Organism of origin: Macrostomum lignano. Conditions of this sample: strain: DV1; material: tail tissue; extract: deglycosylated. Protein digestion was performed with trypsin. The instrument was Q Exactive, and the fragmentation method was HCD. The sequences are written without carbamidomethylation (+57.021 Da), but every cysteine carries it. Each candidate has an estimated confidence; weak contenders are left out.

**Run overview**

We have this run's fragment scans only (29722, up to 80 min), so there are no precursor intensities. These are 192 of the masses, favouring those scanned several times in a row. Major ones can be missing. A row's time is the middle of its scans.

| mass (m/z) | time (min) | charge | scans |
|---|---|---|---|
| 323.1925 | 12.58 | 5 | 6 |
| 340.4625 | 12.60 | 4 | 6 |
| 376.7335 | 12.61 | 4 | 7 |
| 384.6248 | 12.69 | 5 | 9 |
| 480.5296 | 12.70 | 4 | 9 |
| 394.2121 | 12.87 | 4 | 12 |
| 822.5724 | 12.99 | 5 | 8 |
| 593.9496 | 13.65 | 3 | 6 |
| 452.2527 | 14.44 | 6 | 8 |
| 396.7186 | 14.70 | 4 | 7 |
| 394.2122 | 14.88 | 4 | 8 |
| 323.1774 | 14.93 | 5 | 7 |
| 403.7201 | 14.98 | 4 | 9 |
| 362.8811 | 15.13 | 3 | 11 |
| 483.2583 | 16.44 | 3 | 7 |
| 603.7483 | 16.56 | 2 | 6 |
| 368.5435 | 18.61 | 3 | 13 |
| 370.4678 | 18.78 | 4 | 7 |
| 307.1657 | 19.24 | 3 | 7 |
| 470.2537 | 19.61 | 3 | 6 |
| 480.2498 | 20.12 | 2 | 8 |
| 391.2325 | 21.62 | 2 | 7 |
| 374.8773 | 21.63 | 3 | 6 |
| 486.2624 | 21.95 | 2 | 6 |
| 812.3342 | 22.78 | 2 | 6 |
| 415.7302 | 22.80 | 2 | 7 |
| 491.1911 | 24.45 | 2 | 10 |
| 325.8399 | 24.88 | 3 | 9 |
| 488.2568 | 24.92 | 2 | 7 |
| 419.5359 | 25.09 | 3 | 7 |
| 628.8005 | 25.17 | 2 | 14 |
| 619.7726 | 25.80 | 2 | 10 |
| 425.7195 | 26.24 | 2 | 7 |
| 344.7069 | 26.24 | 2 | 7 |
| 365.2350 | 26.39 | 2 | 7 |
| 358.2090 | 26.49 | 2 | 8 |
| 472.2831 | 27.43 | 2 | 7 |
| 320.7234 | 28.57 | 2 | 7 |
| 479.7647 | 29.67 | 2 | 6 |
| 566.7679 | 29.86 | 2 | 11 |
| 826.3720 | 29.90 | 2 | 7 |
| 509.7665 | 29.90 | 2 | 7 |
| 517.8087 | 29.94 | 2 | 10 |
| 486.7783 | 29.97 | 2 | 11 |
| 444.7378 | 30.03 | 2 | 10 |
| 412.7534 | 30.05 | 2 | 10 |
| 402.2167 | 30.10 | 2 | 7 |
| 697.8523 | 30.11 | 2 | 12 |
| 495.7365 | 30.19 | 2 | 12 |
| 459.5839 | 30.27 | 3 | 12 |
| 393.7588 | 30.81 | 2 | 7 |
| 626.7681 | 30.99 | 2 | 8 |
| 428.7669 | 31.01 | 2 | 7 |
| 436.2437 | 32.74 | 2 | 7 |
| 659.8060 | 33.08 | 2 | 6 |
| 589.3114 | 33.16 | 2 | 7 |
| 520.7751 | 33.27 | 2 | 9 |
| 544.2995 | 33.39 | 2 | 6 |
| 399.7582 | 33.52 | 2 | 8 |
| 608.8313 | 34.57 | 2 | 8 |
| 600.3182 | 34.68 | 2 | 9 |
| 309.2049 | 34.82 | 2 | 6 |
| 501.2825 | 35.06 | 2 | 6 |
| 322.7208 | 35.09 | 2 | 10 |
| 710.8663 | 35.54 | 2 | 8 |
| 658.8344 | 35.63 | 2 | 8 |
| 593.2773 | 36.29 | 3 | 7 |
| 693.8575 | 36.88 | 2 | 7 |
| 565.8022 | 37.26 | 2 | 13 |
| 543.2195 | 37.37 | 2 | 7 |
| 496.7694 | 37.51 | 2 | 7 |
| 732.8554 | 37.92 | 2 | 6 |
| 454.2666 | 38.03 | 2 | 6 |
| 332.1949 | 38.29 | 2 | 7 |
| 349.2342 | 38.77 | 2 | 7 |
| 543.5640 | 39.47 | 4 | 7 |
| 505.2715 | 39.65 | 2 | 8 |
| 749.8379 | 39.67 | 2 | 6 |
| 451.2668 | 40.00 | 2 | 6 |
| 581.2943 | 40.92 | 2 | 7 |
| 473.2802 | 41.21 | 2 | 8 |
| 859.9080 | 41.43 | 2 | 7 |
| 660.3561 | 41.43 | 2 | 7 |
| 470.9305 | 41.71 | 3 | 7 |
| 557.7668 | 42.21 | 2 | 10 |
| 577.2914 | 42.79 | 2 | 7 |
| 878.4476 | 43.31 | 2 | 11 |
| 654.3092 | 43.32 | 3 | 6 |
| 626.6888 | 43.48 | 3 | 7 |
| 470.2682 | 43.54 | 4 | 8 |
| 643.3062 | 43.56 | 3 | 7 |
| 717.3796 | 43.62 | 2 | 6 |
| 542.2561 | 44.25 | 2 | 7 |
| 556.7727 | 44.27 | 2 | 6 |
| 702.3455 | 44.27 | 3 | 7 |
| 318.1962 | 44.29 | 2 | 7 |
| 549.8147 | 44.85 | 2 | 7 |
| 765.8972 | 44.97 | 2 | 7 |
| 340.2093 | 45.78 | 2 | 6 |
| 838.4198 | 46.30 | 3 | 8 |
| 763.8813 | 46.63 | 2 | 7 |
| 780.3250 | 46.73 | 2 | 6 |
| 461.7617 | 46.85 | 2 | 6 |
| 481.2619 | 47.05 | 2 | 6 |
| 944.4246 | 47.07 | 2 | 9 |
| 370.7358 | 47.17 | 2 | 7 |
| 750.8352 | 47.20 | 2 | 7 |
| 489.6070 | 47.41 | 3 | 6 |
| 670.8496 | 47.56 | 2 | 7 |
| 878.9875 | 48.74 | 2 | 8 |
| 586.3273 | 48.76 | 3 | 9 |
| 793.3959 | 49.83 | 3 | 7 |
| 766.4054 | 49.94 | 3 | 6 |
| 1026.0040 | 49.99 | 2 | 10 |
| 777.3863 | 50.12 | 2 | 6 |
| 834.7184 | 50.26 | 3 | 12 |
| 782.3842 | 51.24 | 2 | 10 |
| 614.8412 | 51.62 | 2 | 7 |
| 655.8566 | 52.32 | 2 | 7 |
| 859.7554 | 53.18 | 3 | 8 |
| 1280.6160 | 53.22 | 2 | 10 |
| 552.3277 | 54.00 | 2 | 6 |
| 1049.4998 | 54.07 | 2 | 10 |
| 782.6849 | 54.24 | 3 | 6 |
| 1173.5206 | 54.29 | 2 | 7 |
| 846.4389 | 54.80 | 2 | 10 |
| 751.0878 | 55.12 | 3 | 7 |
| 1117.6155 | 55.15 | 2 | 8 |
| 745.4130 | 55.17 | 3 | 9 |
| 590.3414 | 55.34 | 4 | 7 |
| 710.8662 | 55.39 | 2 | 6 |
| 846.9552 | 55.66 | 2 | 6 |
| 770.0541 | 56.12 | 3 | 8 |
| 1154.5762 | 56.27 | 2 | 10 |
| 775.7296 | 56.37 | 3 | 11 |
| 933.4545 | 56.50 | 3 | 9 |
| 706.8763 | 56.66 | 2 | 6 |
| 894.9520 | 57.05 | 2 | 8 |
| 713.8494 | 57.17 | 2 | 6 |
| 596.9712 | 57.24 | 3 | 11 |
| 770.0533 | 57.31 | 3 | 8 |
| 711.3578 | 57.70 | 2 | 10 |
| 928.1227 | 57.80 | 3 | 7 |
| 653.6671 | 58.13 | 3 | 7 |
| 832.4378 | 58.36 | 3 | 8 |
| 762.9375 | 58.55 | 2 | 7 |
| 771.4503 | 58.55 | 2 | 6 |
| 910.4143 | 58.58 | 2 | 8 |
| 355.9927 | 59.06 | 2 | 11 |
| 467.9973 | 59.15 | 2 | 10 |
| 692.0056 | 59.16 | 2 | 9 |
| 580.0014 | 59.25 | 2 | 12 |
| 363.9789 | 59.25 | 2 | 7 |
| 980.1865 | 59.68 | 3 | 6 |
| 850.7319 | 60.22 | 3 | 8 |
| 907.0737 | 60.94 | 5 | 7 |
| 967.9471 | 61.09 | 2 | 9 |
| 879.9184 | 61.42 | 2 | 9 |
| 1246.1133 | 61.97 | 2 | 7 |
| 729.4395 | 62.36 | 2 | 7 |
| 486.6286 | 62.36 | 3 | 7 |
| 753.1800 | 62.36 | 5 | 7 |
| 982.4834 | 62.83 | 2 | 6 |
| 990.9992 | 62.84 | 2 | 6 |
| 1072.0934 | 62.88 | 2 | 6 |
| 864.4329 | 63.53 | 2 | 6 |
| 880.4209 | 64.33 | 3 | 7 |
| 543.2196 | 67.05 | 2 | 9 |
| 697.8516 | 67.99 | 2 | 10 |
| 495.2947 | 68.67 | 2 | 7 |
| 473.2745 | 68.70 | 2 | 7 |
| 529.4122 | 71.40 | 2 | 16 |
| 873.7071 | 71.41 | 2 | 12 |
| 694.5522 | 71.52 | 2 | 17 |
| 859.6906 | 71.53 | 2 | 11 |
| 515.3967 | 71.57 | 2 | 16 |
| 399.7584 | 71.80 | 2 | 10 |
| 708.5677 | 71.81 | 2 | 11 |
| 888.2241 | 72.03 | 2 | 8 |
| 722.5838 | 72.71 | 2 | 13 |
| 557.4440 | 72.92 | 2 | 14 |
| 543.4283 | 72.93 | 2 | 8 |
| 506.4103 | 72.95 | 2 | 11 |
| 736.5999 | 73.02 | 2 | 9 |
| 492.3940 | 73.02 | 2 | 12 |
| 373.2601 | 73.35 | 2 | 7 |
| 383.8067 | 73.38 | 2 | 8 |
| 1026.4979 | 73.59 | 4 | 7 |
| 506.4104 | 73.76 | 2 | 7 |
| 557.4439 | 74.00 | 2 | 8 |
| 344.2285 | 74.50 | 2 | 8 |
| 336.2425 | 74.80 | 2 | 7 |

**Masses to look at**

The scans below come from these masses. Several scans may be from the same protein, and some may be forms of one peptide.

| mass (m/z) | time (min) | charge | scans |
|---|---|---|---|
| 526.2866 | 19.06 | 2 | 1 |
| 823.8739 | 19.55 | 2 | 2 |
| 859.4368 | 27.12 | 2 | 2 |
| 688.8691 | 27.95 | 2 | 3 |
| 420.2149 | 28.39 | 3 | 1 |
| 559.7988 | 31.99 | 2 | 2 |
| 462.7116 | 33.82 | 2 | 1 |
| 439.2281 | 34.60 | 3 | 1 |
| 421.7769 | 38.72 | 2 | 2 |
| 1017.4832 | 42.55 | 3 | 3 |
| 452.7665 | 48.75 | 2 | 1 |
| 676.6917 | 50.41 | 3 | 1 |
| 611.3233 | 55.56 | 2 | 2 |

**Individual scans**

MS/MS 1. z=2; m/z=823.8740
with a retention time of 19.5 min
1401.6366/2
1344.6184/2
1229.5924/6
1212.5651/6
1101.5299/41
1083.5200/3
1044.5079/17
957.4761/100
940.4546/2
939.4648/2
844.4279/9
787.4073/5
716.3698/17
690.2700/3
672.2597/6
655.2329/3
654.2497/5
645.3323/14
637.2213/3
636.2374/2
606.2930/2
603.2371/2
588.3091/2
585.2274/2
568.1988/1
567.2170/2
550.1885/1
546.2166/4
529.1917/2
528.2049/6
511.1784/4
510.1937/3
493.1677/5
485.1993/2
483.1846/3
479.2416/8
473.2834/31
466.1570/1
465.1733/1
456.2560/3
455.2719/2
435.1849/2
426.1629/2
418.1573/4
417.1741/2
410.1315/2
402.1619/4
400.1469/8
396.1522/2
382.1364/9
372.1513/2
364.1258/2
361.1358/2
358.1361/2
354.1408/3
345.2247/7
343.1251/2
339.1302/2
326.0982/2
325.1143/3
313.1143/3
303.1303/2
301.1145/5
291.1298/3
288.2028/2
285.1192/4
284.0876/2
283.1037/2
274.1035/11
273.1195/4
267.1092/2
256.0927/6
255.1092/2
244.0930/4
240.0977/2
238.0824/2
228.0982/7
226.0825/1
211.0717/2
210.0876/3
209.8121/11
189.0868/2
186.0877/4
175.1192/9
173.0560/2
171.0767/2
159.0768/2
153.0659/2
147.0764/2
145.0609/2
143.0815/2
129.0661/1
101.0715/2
Explained peaks: 101.07 (imm(Q)), 129.07 (internal-GA), 143.08 (internal-AA), 145.06 (b_2), 159.08 (internal-TG), 171.08 (internal-P[+15.9949]G), 173.06 (internal-GD), 175.12 (y_1), 186.09 (internal-QG), 189.09 (internal-ST), 228.10 (b_3-18), 244.09 (internal-DQ), 255.11 (internal-QGS-18), 256.09 (internal-TGD-18), 273.12 (internal-QGS), 274.10 (internal-TGD), 285.12 (b_4-18), 288.20 (y_2), 301.11 (internal-GDQ), 303.13 (b_4), 345.22 (y_3), 358.14 (internal-GDQG), 361.14 (internal-STGD), 372.15 (internal-AGDQ), 400.15 (b_5-18), 402.16 (internal-TGDQ), 418.16 (b_5), 455.27 (y_4-18), 456.26 (y_4-17), 473.28 (y_4), 479.24 (y_10^2), 485.20 (internal-P[+15.9949]GAAGD), 528.20 (b_6-18), 529.19 (b_6-17), 546.22 (b_6), 585.23 (b_7-18), 588.31 (y_5), 603.24 (b_7), 606.29 (y_13-18^2), 645.33 (y_6), 672.26 (b_8-18), 690.27 (b_8), 716.37 (y_7), 787.41 (y_8), 844.43 (y_9), 939.46 (y_10-18), 940.45 (y_10-17), 957.48 (y_10), 1044.51 (y_11), 1083.52 (y_12-18), 1101.53 (y_12), 1212.57 (y_13-17), 1229.59 (y_13), 1344.62 (y_14), 1401.64 (y_15)
Putative peptide: GSTGDQGSP[+15.9949]GAAGDQGLR
Confidence in the match: 0.90
Source protein: Fibrillar collagen NC1 domain-containing protein (BOX15_Mlig025206g2, A0A267GKF4)

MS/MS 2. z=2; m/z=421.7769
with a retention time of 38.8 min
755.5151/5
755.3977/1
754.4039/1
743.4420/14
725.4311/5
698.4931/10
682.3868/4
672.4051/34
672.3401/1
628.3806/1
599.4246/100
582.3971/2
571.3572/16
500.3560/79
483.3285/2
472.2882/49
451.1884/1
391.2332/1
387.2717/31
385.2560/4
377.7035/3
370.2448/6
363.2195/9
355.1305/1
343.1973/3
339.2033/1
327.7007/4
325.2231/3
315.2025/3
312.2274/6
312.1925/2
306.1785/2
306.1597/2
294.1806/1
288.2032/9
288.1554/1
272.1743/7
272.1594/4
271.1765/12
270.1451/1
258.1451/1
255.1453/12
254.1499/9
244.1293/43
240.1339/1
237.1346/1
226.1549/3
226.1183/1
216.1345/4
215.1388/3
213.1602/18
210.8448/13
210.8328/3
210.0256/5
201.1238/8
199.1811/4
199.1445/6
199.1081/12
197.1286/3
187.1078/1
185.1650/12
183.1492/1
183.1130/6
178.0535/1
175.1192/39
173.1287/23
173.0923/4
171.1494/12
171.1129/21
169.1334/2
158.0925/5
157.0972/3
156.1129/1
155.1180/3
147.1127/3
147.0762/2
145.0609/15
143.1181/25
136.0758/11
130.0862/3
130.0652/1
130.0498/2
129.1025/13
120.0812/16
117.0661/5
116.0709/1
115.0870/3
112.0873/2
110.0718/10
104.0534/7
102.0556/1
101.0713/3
Explained peaks: 112.09 (imm(R-17)), 117.07 (a_2), 129.10 (internal-GV-28), 145.06 (b_2), 157.10 (internal-GV), 158.09 (y_1-17), 171.15 (internal-VV-28), 175.12 (y_1), 185.17 (internal-VL-28), 199.14 (internal-VV), 213.16 (internal-VL), 216.13 (a_3), 226.12 (b_3-18), 244.13 (b_3), 271.18 (y_2-17), 288.20 (y_2), 312.23 (internal-VVL), 315.20 (a_4), 343.20 (b_4), 370.24 (y_3-17), 387.27 (y_3), 483.33 (y_4-17), 500.36 (y_4), 582.40 (y_5-17), 599.42 (y_5), 698.49 (y_6), 755.52 (y_7)
Putative peptide: SGVVLVLR
Confidence in the match: 0.99
Source protein: Large ribosomal subunit protein eL28 (BOX15_Mlig032696g1, A0A267DM88)

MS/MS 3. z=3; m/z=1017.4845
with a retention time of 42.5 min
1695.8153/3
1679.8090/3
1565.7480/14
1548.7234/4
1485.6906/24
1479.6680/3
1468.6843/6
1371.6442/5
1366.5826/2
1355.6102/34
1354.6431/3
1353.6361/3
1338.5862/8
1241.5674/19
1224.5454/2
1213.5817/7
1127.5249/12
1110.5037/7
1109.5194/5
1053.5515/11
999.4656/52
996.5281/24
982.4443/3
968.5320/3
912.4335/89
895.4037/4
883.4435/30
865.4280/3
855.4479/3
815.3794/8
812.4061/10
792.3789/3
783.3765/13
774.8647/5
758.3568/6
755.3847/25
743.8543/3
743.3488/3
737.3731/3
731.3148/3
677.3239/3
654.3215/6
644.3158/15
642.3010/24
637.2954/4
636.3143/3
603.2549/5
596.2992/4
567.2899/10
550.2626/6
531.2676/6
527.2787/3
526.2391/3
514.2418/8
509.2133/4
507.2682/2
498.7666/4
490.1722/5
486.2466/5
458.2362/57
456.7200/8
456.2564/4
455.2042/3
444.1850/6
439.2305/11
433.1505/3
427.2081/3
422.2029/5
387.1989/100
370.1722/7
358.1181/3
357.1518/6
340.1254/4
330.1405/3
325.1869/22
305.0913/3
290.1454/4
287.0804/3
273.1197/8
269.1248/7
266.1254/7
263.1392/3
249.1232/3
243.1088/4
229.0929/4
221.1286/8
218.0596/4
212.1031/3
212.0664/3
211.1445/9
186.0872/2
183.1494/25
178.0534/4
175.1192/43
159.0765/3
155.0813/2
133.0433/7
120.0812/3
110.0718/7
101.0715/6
Explained peaks: no ion series assigned
Putative peptide: unassigned

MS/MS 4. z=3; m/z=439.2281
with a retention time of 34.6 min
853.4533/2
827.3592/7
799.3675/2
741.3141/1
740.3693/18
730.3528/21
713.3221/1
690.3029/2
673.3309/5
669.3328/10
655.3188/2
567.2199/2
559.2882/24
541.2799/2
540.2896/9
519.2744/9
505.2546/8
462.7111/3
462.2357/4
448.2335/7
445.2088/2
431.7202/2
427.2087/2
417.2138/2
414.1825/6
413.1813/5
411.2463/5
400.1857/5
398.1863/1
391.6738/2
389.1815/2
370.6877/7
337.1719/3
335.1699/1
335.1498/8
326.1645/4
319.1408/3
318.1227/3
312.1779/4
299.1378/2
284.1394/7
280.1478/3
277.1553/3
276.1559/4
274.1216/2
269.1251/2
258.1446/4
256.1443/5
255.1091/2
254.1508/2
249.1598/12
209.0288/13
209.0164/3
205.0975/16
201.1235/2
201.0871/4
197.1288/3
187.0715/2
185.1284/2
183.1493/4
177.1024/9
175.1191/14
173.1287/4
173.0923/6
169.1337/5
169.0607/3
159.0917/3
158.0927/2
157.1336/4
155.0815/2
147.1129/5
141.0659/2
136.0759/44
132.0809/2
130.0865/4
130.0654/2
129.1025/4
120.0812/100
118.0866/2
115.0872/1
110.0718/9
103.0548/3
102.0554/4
Explained peaks: 102.06 (a_1), 110.07 (imm(H)), 136.08 (imm(Y)), 158.09 (y_1-17), 169.06 (b_2-18), 175.12 (y_1), 187.07 (b_2), 312.18 (y_2), 326.16 (y_5-18^2), 335.17 (y_5^2), 370.69 (y_6^2), 411.25 (y_3), 445.21 (b_4-18), 540.29 (y_4), 669.33 (y_5), 740.37 (y_6), 853.45 (y_7)
Putative peptide: EGLYIAEEVHR
Confidence in the match: 0.99
Source protein: Arginase (A0A1I8GWE2)
Apparently also in the isolation window: FGNPWEK/2 at m/z 439.21, with 147.11 (y_1), 205.10 (b_2), 276.16 (y_2), 319.14 (b_3), 462.24 (y_3), 559.29 (y_4), 673.33 (y_5), 730.35 (y_6)

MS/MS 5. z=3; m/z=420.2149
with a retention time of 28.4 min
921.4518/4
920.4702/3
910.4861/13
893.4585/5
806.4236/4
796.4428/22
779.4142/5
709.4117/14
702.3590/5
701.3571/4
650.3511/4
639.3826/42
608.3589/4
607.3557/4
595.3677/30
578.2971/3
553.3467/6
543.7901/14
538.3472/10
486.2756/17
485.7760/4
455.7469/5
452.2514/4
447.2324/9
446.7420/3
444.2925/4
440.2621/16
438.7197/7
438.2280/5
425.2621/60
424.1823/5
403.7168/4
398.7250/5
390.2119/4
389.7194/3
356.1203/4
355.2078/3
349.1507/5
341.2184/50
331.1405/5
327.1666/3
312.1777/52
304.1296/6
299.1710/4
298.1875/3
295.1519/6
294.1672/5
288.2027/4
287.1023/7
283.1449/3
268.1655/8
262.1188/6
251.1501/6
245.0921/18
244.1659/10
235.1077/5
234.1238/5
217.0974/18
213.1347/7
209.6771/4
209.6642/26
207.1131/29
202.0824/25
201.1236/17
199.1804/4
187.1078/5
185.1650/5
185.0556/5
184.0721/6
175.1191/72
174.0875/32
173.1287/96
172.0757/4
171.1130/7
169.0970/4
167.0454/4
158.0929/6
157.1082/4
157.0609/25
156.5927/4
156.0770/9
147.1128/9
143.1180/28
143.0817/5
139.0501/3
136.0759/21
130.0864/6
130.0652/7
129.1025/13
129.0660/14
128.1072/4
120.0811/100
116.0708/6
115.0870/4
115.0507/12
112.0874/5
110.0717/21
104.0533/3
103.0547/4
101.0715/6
Explained peaks: 110.07 (imm(H)), 112.09 (imm(R-17)), 120.08 (imm(F)), 143.12 (internal-GL-28), 156.59 (y_2^2), 157.11 (y_1-18), 158.09 (y_1-17), 171.11 (internal-GL), 174.09 (a_2), 175.12 (y_1), 184.07 (b_2-18), 185.06 (b_2-17), 202.08 (b_2), 207.11 (internal-SF-28), 213.13 (y_3^2), 217.10 (internal-SF-18), 234.12 (internal-FN-28), 235.11 (internal-SF), 251.15 (internal-IH), 262.12 (internal-FN), 294.17 (y_2-18), 295.15 (y_2-17), 298.19 (y_5^2), 312.18 (y_2), 331.14 (b_3-18), 349.15 (b_3), 355.21 (y_6^2), 389.72 (y_7-18^2), 390.21 (y_7-17^2), 398.73 (y_7^2), 425.26 (y_3), 446.74 (y_8-18^2), 447.23 (y_8-17^2), 455.75 (y_8^2), 538.35 (y_4), 595.37 (y_5), 709.41 (y_6), 779.41 (y_7-17), 796.44 (y_7), 893.46 (y_8-17), 910.49 (y_8)
Putative peptide: NSFNSNGLIHR
Confidence in the match: 0.99
Source protein: Large ribosomal subunit protein eL28 (BOX15_Mlig032696g1, A0A267DM88)

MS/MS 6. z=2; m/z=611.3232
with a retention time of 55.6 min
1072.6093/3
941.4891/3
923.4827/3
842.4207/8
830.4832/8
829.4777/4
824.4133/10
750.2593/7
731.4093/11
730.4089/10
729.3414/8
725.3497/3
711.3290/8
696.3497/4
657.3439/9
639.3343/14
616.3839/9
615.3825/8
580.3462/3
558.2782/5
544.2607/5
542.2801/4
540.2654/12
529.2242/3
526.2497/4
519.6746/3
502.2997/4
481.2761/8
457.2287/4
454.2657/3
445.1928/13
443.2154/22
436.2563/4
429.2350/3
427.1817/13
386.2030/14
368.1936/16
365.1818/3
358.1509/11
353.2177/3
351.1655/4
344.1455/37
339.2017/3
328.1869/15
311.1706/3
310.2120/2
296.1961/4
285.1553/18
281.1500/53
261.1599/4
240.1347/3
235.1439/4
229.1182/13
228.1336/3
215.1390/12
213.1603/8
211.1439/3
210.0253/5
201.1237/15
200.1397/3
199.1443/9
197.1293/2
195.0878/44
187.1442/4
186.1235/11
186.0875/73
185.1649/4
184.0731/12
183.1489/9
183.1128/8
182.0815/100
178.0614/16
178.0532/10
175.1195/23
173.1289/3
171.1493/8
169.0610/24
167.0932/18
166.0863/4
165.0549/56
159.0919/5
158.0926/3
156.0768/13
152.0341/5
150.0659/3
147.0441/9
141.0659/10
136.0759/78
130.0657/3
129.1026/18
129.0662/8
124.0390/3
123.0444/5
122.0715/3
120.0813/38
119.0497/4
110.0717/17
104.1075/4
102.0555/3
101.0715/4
Explained peaks: no ion series assigned
Putative peptide: unassigned

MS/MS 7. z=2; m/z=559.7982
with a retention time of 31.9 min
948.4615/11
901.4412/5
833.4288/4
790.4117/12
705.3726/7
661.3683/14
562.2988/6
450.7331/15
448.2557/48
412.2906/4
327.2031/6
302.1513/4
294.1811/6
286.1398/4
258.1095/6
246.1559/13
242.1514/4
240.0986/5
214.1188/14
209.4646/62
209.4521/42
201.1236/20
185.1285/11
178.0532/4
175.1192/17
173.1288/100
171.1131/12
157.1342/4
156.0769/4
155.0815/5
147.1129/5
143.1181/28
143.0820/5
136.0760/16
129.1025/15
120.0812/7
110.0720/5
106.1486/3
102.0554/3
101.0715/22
Explained peaks: 101.07 (imm(Q)), 102.06 (imm(E)), 120.08 (imm(F)), 129.10 (y_1-18), 147.11 (y_1), 155.08 (internal-PG), 173.13 (a_2), 201.12 (b_2), 214.12 (internal-VN), 240.10 (internal-QE-18), 242.15 (internal-LQ), 258.11 (internal-QE), 294.18 (y_2), 302.15 (internal-PGF), 448.26 (y_4), 450.73 (y_8-18^2), 562.30 (y_5), 661.37 (y_6), 790.41 (y_7), 901.44 (y_8-17)
Putative peptide: SLQEVNPGFK
Confidence in the match: 0.99
Source protein: Arginase (A0A1I8GWE2)

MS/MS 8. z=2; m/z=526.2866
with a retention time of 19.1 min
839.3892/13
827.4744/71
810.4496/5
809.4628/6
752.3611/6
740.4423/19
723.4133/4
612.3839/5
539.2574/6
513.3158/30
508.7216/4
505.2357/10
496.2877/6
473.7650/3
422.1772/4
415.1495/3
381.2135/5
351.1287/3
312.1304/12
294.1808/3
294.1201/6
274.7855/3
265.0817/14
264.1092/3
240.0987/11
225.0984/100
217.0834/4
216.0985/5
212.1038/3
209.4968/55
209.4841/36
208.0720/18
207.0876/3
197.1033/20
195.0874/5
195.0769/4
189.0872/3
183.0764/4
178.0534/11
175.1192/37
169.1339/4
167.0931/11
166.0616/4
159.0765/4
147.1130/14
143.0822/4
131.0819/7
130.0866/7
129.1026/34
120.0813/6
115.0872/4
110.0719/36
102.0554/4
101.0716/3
Explained peaks: 101.07 (imm(Q)), 110.07 (imm(H)), 175.12 (y_1), 197.10 (a_2), 207.09 (b_2-18), 216.10 (internal-SQ), 225.10 (b_2), 294.12 (b_3-18), 312.13 (b_3), 422.18 (b_4-18), 473.77 (y_8-18^2), 496.29 (y_4-17), 513.32 (y_4), 539.26 (b_5), 612.38 (y_5), 723.41 (y_6-17), 740.44 (y_6), 809.46 (y_7-18), 810.45 (y_7-17), 827.47 (y_7)
Putative peptide: SHSQVPLQR
Confidence in the match: 0.99
Source protein: Large ribosomal subunit protein eL28 (BOX15_Mlig032696g1, A0A267DM88)

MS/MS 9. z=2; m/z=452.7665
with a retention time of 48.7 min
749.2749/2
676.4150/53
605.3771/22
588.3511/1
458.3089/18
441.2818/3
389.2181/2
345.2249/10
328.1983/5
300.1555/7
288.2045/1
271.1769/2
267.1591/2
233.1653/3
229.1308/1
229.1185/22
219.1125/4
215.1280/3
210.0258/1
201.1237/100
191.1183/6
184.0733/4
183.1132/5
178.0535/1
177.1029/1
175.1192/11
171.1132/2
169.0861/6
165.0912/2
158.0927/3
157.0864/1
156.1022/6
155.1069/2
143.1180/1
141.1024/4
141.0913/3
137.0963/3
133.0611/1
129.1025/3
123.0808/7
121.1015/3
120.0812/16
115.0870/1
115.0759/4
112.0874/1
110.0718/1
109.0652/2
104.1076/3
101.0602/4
Explained peaks: 112.09 (imm(R-17)), 120.08 (imm(F)), 143.12 (internal-IG-28), 158.09 (y_1-17), 171.11 (internal-IG), 175.12 (y_1), 191.12 (internal-AF-28), 201.12 (a_2), 219.11 (internal-AF), 229.12 (b_2), 271.18 (y_2-17), 288.20 (y_2), 300.16 (b_3), 328.20 (y_3-17), 345.22 (y_3), 389.22 (internal-AFIG), 441.28 (y_4-17), 458.31 (y_4), 588.35 (y_5-17), 605.38 (y_5), 676.42 (y_6)
Putative peptide: DIAFIGLR
Confidence in the match: 0.95
Source protein: Arginase (A0A1I8GWE2)

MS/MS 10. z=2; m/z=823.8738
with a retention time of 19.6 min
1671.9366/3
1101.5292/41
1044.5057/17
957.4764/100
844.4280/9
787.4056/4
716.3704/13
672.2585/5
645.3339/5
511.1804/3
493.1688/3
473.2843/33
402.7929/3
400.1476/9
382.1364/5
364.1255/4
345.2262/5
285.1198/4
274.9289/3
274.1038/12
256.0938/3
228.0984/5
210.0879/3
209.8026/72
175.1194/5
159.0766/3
The same precursor as scan 1 and at about the same time. Recurring here: that scan's y_4, y_6, y_7, y_8, y_9, y_10, y_11 and y_12.
Explained peaks: 159.08 (internal-TG), 175.12 (y_1), 228.10 (b_3-18), 256.09 (internal-TGD-18), 274.10 (internal-TGD), 285.12 (b_4-18), 345.23 (y_3), 400.15 (b_5-18), 473.28 (y_4), 645.33 (y_6), 672.26 (b_8-18), 716.37 (y_7), 787.41 (y_8), 844.43 (y_9), 957.48 (y_10), 1044.51 (y_11), 1101.53 (y_12)
Putative peptide: GSTGDQGSP[+15.9949]GAAGDQGLR
Confidence in the match: 0.90
Source protein: Fibrillar collagen NC1 domain-containing protein (BOX15_Mlig025206g2, A0A267GKF4)

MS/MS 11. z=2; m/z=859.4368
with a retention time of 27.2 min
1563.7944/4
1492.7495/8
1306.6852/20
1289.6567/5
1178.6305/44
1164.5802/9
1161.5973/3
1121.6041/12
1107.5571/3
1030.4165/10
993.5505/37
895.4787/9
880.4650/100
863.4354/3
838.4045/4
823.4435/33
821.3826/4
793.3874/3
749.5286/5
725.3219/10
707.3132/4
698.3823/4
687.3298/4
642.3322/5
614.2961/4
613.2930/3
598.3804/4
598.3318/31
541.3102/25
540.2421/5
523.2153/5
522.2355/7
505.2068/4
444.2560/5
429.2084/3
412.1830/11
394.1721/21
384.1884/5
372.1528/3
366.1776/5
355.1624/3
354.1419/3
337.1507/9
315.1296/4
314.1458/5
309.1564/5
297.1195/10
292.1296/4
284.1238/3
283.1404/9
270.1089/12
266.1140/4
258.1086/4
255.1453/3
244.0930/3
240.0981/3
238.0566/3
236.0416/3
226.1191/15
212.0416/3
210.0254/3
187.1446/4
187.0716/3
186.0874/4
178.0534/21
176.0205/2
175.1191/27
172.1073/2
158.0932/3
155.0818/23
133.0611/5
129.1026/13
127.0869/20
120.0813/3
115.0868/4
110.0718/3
Explained peaks: 127.09 (a_2), 155.08 (b_2), 158.09 (y_1-17), 175.12 (y_1), 186.09 (internal-QG), 187.07 (internal-GE), 226.12 (b_3), 240.10 (internal-EQ-18), 255.15 (a_4), 258.11 (internal-EQ), 283.14 (b_4), 297.12 (internal-GEQ-18), 314.15 (internal-QGQ), 315.13 (internal-GEQ), 355.16 (internal-PAGE), 372.15 (internal-GEQG), 384.19 (a_5), 394.17 (b_5-18), 412.18 (b_5), 444.26 (y_4), 522.24 (b_6-18), 523.22 (b_6-17), 540.24 (b_6), 541.31 (y_5), 598.33 (y_6), 707.31 (b_8-18), 725.32 (b_8), 821.38 (b_9-17), 823.44 (y_8), 838.40 (b_9), 863.44 (y_9-17), 880.47 (y_9), 993.55 (y_10), 1121.60 (y_11), 1161.60 (y_12-17), 1178.63 (y_12), 1289.66 (y_13-17), 1306.69 (y_13), 1492.75 (y_15), 1563.79 (y_16)
Putative peptide: GPAGEQGQIGPQGPP[+15.9949]GVR
Confidence in the match: 0.70
Source protein: Fibrillar collagen NC1 domain-containing protein (BOX15_Mlig025206g2, A0A267GKF4), if the peptide is right

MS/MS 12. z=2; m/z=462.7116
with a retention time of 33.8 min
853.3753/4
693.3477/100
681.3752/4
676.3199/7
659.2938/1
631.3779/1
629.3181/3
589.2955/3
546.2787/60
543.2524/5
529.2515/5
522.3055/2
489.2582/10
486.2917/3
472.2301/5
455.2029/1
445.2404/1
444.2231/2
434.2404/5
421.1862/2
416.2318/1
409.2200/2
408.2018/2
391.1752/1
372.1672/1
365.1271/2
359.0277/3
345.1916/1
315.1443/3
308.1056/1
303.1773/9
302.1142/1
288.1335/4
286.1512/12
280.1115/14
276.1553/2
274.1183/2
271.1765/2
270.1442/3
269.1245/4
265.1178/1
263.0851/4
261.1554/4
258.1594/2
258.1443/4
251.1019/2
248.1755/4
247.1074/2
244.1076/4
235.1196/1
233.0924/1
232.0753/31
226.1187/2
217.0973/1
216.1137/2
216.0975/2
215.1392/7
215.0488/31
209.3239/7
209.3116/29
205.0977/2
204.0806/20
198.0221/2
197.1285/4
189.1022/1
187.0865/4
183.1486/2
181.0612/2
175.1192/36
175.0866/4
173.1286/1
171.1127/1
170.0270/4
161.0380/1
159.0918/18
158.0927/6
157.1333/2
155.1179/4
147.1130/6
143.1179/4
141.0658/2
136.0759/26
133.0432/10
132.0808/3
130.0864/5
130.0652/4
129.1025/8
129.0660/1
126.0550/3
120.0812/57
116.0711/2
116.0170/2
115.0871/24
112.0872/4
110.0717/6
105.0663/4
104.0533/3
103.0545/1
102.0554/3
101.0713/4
Explained peaks: 101.07 (imm(Q)), 112.09 (imm(R-17)), 120.08 (imm(F)), 133.04 (imm(C(cam))), 158.09 (y_1-17), 159.09 (imm(W)), 175.12 (y_1), 204.08 (a_2), 205.10 (internal-FG), 216.11 (internal-GW-28), 232.08 (b_2), 244.11 (internal-GW), 280.11 (internal-CF-28), 286.15 (y_2-17), 303.18 (y_2), 308.11 (internal-CF), 315.14 (internal-WQ), 365.13 (internal-CFG), 372.17 (internal-GWQ), 391.18 (internal-FGW), 472.23 (y_3-17), 489.26 (y_3), 529.25 (y_4-17), 546.28 (y_4), 676.32 (y_5-17), 693.35 (y_5), 853.38 (y_6)
Putative peptide: ACFGWQR
Confidence in the match: 0.99
Source protein: Arginase (A0A1I8GWE2)

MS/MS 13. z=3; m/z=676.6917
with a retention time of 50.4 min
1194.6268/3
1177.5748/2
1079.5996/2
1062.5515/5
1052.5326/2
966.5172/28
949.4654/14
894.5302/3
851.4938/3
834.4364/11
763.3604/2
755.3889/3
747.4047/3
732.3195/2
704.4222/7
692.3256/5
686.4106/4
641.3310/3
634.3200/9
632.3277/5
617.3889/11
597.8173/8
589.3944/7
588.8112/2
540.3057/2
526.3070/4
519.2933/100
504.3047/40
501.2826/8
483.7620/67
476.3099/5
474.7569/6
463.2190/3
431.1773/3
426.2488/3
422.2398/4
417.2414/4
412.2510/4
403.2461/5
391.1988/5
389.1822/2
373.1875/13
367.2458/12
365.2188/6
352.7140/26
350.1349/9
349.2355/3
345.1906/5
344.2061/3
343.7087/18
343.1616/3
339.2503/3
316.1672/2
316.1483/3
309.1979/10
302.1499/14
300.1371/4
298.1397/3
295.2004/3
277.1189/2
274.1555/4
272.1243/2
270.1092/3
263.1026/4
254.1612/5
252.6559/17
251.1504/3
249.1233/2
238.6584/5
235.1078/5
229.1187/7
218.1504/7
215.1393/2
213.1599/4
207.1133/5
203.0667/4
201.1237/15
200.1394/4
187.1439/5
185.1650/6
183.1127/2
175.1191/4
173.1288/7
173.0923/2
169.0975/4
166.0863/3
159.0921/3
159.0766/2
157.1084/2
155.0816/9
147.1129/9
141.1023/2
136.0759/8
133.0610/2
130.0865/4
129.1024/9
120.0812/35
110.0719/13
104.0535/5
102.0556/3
Explained peaks: 110.07 (imm(H)), 120.08 (imm(F)), 129.10 (y_1-18), 130.09 (y_1-17), 147.11 (y_1), 155.08 (internal-PG), 175.12 (b_3-18^2), 183.11 (y_3^2), 200.14 (y_2-18), 201.12 (y_2-17), 203.07 (internal-DS), 207.11 (internal-SF-28), 218.15 (y_2), 229.12 (internal-DI), 235.11 (internal-SF), 251.15 (internal-IH), 252.66 (b_4^2), 254.16 (b_2), 263.10 (internal-FD), 270.11 (internal-DPG), 298.14 (internal-IDS-18), 302.15 (internal-PGF), 309.20 (b_5^2), 316.15 (internal-IDS), 339.25 (a_3), 343.71 (b_6-18^2), 349.24 (b_3-18), 350.13 (internal-SFD), 352.71 (b_6^2), 365.22 (y_3), 367.25 (b_3), 373.19 (internal-PGFA), 417.24 (b_7-18^2), 422.24 (y_4), 426.25 (b_7^2), 431.18 (internal-DIDS), 463.22 (internal-LSFD), 474.76 (b_8-18^2), 476.31 (a_4), 483.76 (b_8^2), 504.30 (b_4), 519.29 (y_5), 540.31 (b_9^2), 588.81 (b_10-18^2), 589.39 (a_5), 597.82 (b_10^2), 617.39 (b_5), 632.33 (b_11-18^2), 634.32 (y_6), 641.33 (b_11^2), 686.41 (b_6-18), 704.42 (b_6), 747.40 (y_7), 755.39 (b_13^2), 834.44 (y_8), 851.49 (b_7), 949.47 (y_9), 966.52 (b_8), 1062.55 (y_10), 1079.60 (b_9), 1177.57 (y_11), 1194.63 (b_10)
Putative peptide: RPIHLSFDIDSLDPGFAK
Confidence in the match: 0.99
Source protein: Arginase (A0A1I8GWE2)

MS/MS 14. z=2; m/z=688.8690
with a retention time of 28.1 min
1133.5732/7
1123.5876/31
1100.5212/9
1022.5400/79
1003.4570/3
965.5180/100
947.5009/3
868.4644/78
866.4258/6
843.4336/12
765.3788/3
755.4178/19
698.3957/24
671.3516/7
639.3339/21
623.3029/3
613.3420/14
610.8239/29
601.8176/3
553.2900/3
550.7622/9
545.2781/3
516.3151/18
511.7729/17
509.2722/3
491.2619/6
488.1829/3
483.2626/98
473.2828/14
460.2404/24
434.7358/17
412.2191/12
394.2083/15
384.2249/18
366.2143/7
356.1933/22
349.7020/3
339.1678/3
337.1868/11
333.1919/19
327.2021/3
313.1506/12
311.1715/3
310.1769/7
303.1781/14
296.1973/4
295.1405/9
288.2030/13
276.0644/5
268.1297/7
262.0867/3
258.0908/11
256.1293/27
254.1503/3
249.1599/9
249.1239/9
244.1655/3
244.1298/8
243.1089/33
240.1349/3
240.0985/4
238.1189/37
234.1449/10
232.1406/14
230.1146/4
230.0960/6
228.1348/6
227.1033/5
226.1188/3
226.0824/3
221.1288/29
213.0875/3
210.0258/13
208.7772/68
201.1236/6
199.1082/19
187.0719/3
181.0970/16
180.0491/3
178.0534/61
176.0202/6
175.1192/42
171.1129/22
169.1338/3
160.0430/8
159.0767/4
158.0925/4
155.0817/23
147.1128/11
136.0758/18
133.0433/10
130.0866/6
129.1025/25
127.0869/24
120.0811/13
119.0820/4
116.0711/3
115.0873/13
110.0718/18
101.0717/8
Explained peaks: 101.07 (imm(Q)), 127.09 (internal-GP-28), 129.10 (a_2), 155.08 (internal-GP), 158.09 (y_1-17), 159.08 (internal-TG), 171.11 (internal-GL), 175.12 (y_1), 181.10 (internal-PT-18), 199.11 (internal-PT), 226.12 (internal-PQ), 232.14 (y_2), 238.12 (internal-GPT-18), 254.15 (b_3), 256.13 (internal-GPT), 268.13 (internal-GPP[+15.9949]), 303.18 (y_3), 313.15 (internal-GPTG), 337.19 (b_4-18), 349.70 (y_7^2), 384.22 (a_5), 394.21 (b_5-18), 412.22 (b_5), 434.74 (y_9^2), 473.28 (y_5), 483.26 (y_10^2), 491.26 (b_6-18), 509.27 (b_6), 511.77 (y_11^2), 553.29 (y_12-18^2), 601.82 (y_13-18^2), 610.82 (y_13^2), 639.33 (y_14^2), 698.40 (y_7), 755.42 (y_8), 868.46 (y_9), 965.52 (y_10), 1022.54 (y_11), 1123.59 (y_12)
Putative peptide: VGPTGPP[+15.9949]GPQGLAGR
Confidence in the match: 0.90
Source protein: Fibrillar collagen NC1 domain-containing protein (BOX15_Mlig025206g2, A0A267GKF4)

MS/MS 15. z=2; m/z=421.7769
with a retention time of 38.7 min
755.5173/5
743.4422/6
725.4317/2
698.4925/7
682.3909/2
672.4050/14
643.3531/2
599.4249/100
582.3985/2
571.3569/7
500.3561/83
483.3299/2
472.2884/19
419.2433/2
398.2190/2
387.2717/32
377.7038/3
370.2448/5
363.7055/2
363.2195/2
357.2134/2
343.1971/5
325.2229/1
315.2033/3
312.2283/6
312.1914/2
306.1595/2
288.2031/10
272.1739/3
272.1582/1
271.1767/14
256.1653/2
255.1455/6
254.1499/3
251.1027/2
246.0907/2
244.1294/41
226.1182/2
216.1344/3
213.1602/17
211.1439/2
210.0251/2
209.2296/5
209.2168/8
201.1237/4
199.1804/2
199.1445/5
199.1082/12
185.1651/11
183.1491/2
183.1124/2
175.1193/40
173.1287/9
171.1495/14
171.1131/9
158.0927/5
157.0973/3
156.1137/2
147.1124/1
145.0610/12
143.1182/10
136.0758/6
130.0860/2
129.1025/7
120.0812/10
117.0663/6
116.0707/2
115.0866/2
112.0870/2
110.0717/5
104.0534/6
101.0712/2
Same precursor as scan 2 and at about the same time. Shared peaks include scan 2's b_4, y_1, y_2, y_3, y_4, y_5, y_6 and y_7.
Explained peaks: 112.09 (imm(R-17)), 117.07 (a_2), 129.10 (internal-GV-28), 145.06 (b_2), 157.10 (internal-GV), 158.09 (y_1-17), 171.15 (internal-VV-28), 175.12 (y_1), 185.17 (internal-VL-28), 199.14 (internal-VV), 213.16 (internal-VL), 216.13 (a_3), 226.12 (b_3-18), 244.13 (b_3), 256.17 (internal-GVV), 271.18 (y_2-17), 288.20 (y_2), 312.23 (internal-VVL), 315.20 (a_4), 343.20 (b_4), 370.24 (y_3-17), 387.27 (y_3), 483.33 (y_4-17), 500.36 (y_4), 582.40 (y_5-17), 599.42 (y_5), 698.49 (y_6), 755.52 (y_7)
Putative peptide: SGVVLVLR
Confidence in the match: 0.99
Source protein: Large ribosomal subunit protein eL28 (BOX15_Mlig032696g1, A0A267DM88)

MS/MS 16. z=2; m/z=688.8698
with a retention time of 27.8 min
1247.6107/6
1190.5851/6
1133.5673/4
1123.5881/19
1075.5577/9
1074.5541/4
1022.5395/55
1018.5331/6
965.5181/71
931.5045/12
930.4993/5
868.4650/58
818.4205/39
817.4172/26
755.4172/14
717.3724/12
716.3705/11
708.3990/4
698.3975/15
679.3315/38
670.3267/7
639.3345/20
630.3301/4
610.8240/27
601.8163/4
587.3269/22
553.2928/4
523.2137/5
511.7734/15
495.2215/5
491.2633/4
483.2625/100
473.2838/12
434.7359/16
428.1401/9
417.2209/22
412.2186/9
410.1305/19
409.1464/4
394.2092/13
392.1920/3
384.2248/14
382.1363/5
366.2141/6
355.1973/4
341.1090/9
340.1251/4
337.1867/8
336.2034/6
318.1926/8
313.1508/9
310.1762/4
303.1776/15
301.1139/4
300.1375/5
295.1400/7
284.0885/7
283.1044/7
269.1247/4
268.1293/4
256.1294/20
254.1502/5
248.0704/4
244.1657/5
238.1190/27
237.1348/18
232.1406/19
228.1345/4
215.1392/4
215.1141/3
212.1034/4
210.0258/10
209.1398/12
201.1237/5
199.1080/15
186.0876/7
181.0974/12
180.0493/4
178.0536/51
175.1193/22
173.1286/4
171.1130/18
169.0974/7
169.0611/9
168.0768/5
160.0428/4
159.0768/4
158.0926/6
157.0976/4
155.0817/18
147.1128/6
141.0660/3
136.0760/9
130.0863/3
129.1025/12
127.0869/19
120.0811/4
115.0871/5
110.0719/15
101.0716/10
Same precursor as scan 14 and at about the same time. Shared peaks include scan 14's y_9^2, y_10, y_10^2, y_11, y_11^2, y_12, y_13^2 and y_14^2.
Explained peaks: 101.07 (imm(Q)), 127.09 (internal-GP-28), 129.10 (a_2), 141.07 (internal-TG-18), 155.08 (internal-GP), 157.10 (b_2), 158.09 (y_1-17), 159.08 (internal-TG), 171.11 (internal-GL), 175.12 (y_1), 181.10 (internal-PT-18), 186.09 (internal-QG), 199.11 (internal-PT), 215.11 (y_2-17), 232.14 (y_2), 238.12 (internal-GPT-18), 254.15 (b_3), 256.13 (internal-GPT), 268.13 (internal-GPP[+15.9949]), 303.18 (y_3), 313.15 (internal-GPTG), 337.19 (b_4-18), 355.20 (b_4), 384.22 (a_5), 394.21 (b_5-18), 412.22 (b_5), 434.74 (y_9^2), 473.28 (y_5), 483.26 (y_10^2), 491.26 (b_6-18), 511.77 (y_11^2), 553.29 (y_12-18^2), 601.82 (y_13-18^2), 610.82 (y_13^2), 630.33 (y_14-18^2), 639.33 (y_14^2), 698.40 (y_7), 755.42 (y_8), 868.47 (y_9), 965.52 (y_10), 1022.54 (y_11), 1074.55 (b_12), 1123.59 (y_12)
Putative peptide: VGPTGPP[+15.9949]GPQGLAGR
Confidence in the match: 0.90
Source protein: Fibrillar collagen NC1 domain-containing protein (BOX15_Mlig025206g2, A0A267GKF4)

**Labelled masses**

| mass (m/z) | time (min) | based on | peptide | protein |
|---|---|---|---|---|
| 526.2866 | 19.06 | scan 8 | SHSQVPLQR | Large ribosomal subunit protein eL28 (A0A267DM88) |
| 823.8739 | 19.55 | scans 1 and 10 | GSTGDQGSP[+15.9949]GAAGDQGLR | Fibrillar collagen NC1 domain-containing protein (A0A267GKF4) |
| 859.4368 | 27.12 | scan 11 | GPAGEQGQIGPQGPP[+15.9949]GVR (uncertain) | Fibrillar collagen NC1 domain-containing protein (A0A267GKF4), if the peptide is right |
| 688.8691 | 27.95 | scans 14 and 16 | VGPTGPP[+15.9949]GPQGLAGR | Fibrillar collagen NC1 domain-containing protein (A0A267GKF4) |
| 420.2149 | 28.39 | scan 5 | NSFNSNGLIHR | Large ribosomal subunit protein eL28 (A0A267DM88) |
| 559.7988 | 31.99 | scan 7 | SLQEVNPGFK | Arginase (A0A1I8GWE2) |
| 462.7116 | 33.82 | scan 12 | ACFGWQR | Arginase (A0A1I8GWE2) |
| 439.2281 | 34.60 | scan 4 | EGLYIAEEVHR | Arginase (A0A1I8GWE2) |
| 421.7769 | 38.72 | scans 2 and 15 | SGVVLVLR | Large ribosomal subunit protein eL28 (A0A267DM88) |
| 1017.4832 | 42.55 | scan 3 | unlabelled | - |
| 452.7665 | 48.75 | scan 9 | DIAFIGLR | Arginase (A0A1I8GWE2) |
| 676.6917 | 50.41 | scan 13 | RPIHLSFDIDSLDPGFAK | Arginase (A0A1I8GWE2) |
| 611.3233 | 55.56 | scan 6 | unlabelled | - |

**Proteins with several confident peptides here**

- Scans 1, 10, 14 and 16: 2 peptides of Fibrillar collagen NC1 domain-containing protein (BOX15_Mlig025206g2, A0A267GKF4). These scans cover residues 564-581 and 1328-1342 of its 1757 residues. Scan 11 may belong here too.
- Scans 2, 5, 8 and 15: 3 peptides of Large ribosomal subunit protein eL28 (BOX15_Mlig032696g1, A0A267DM88). These scans cover residues 58-68, 81-88 and 99-107 of its 151 residues.
- Scans 4, 7, 9, 12 and 13: 5 peptides of Arginase (A0A1I8GWE2). These scans cover residues 214-221, 256-283, 297-307 and 342-348 of its 376 residues.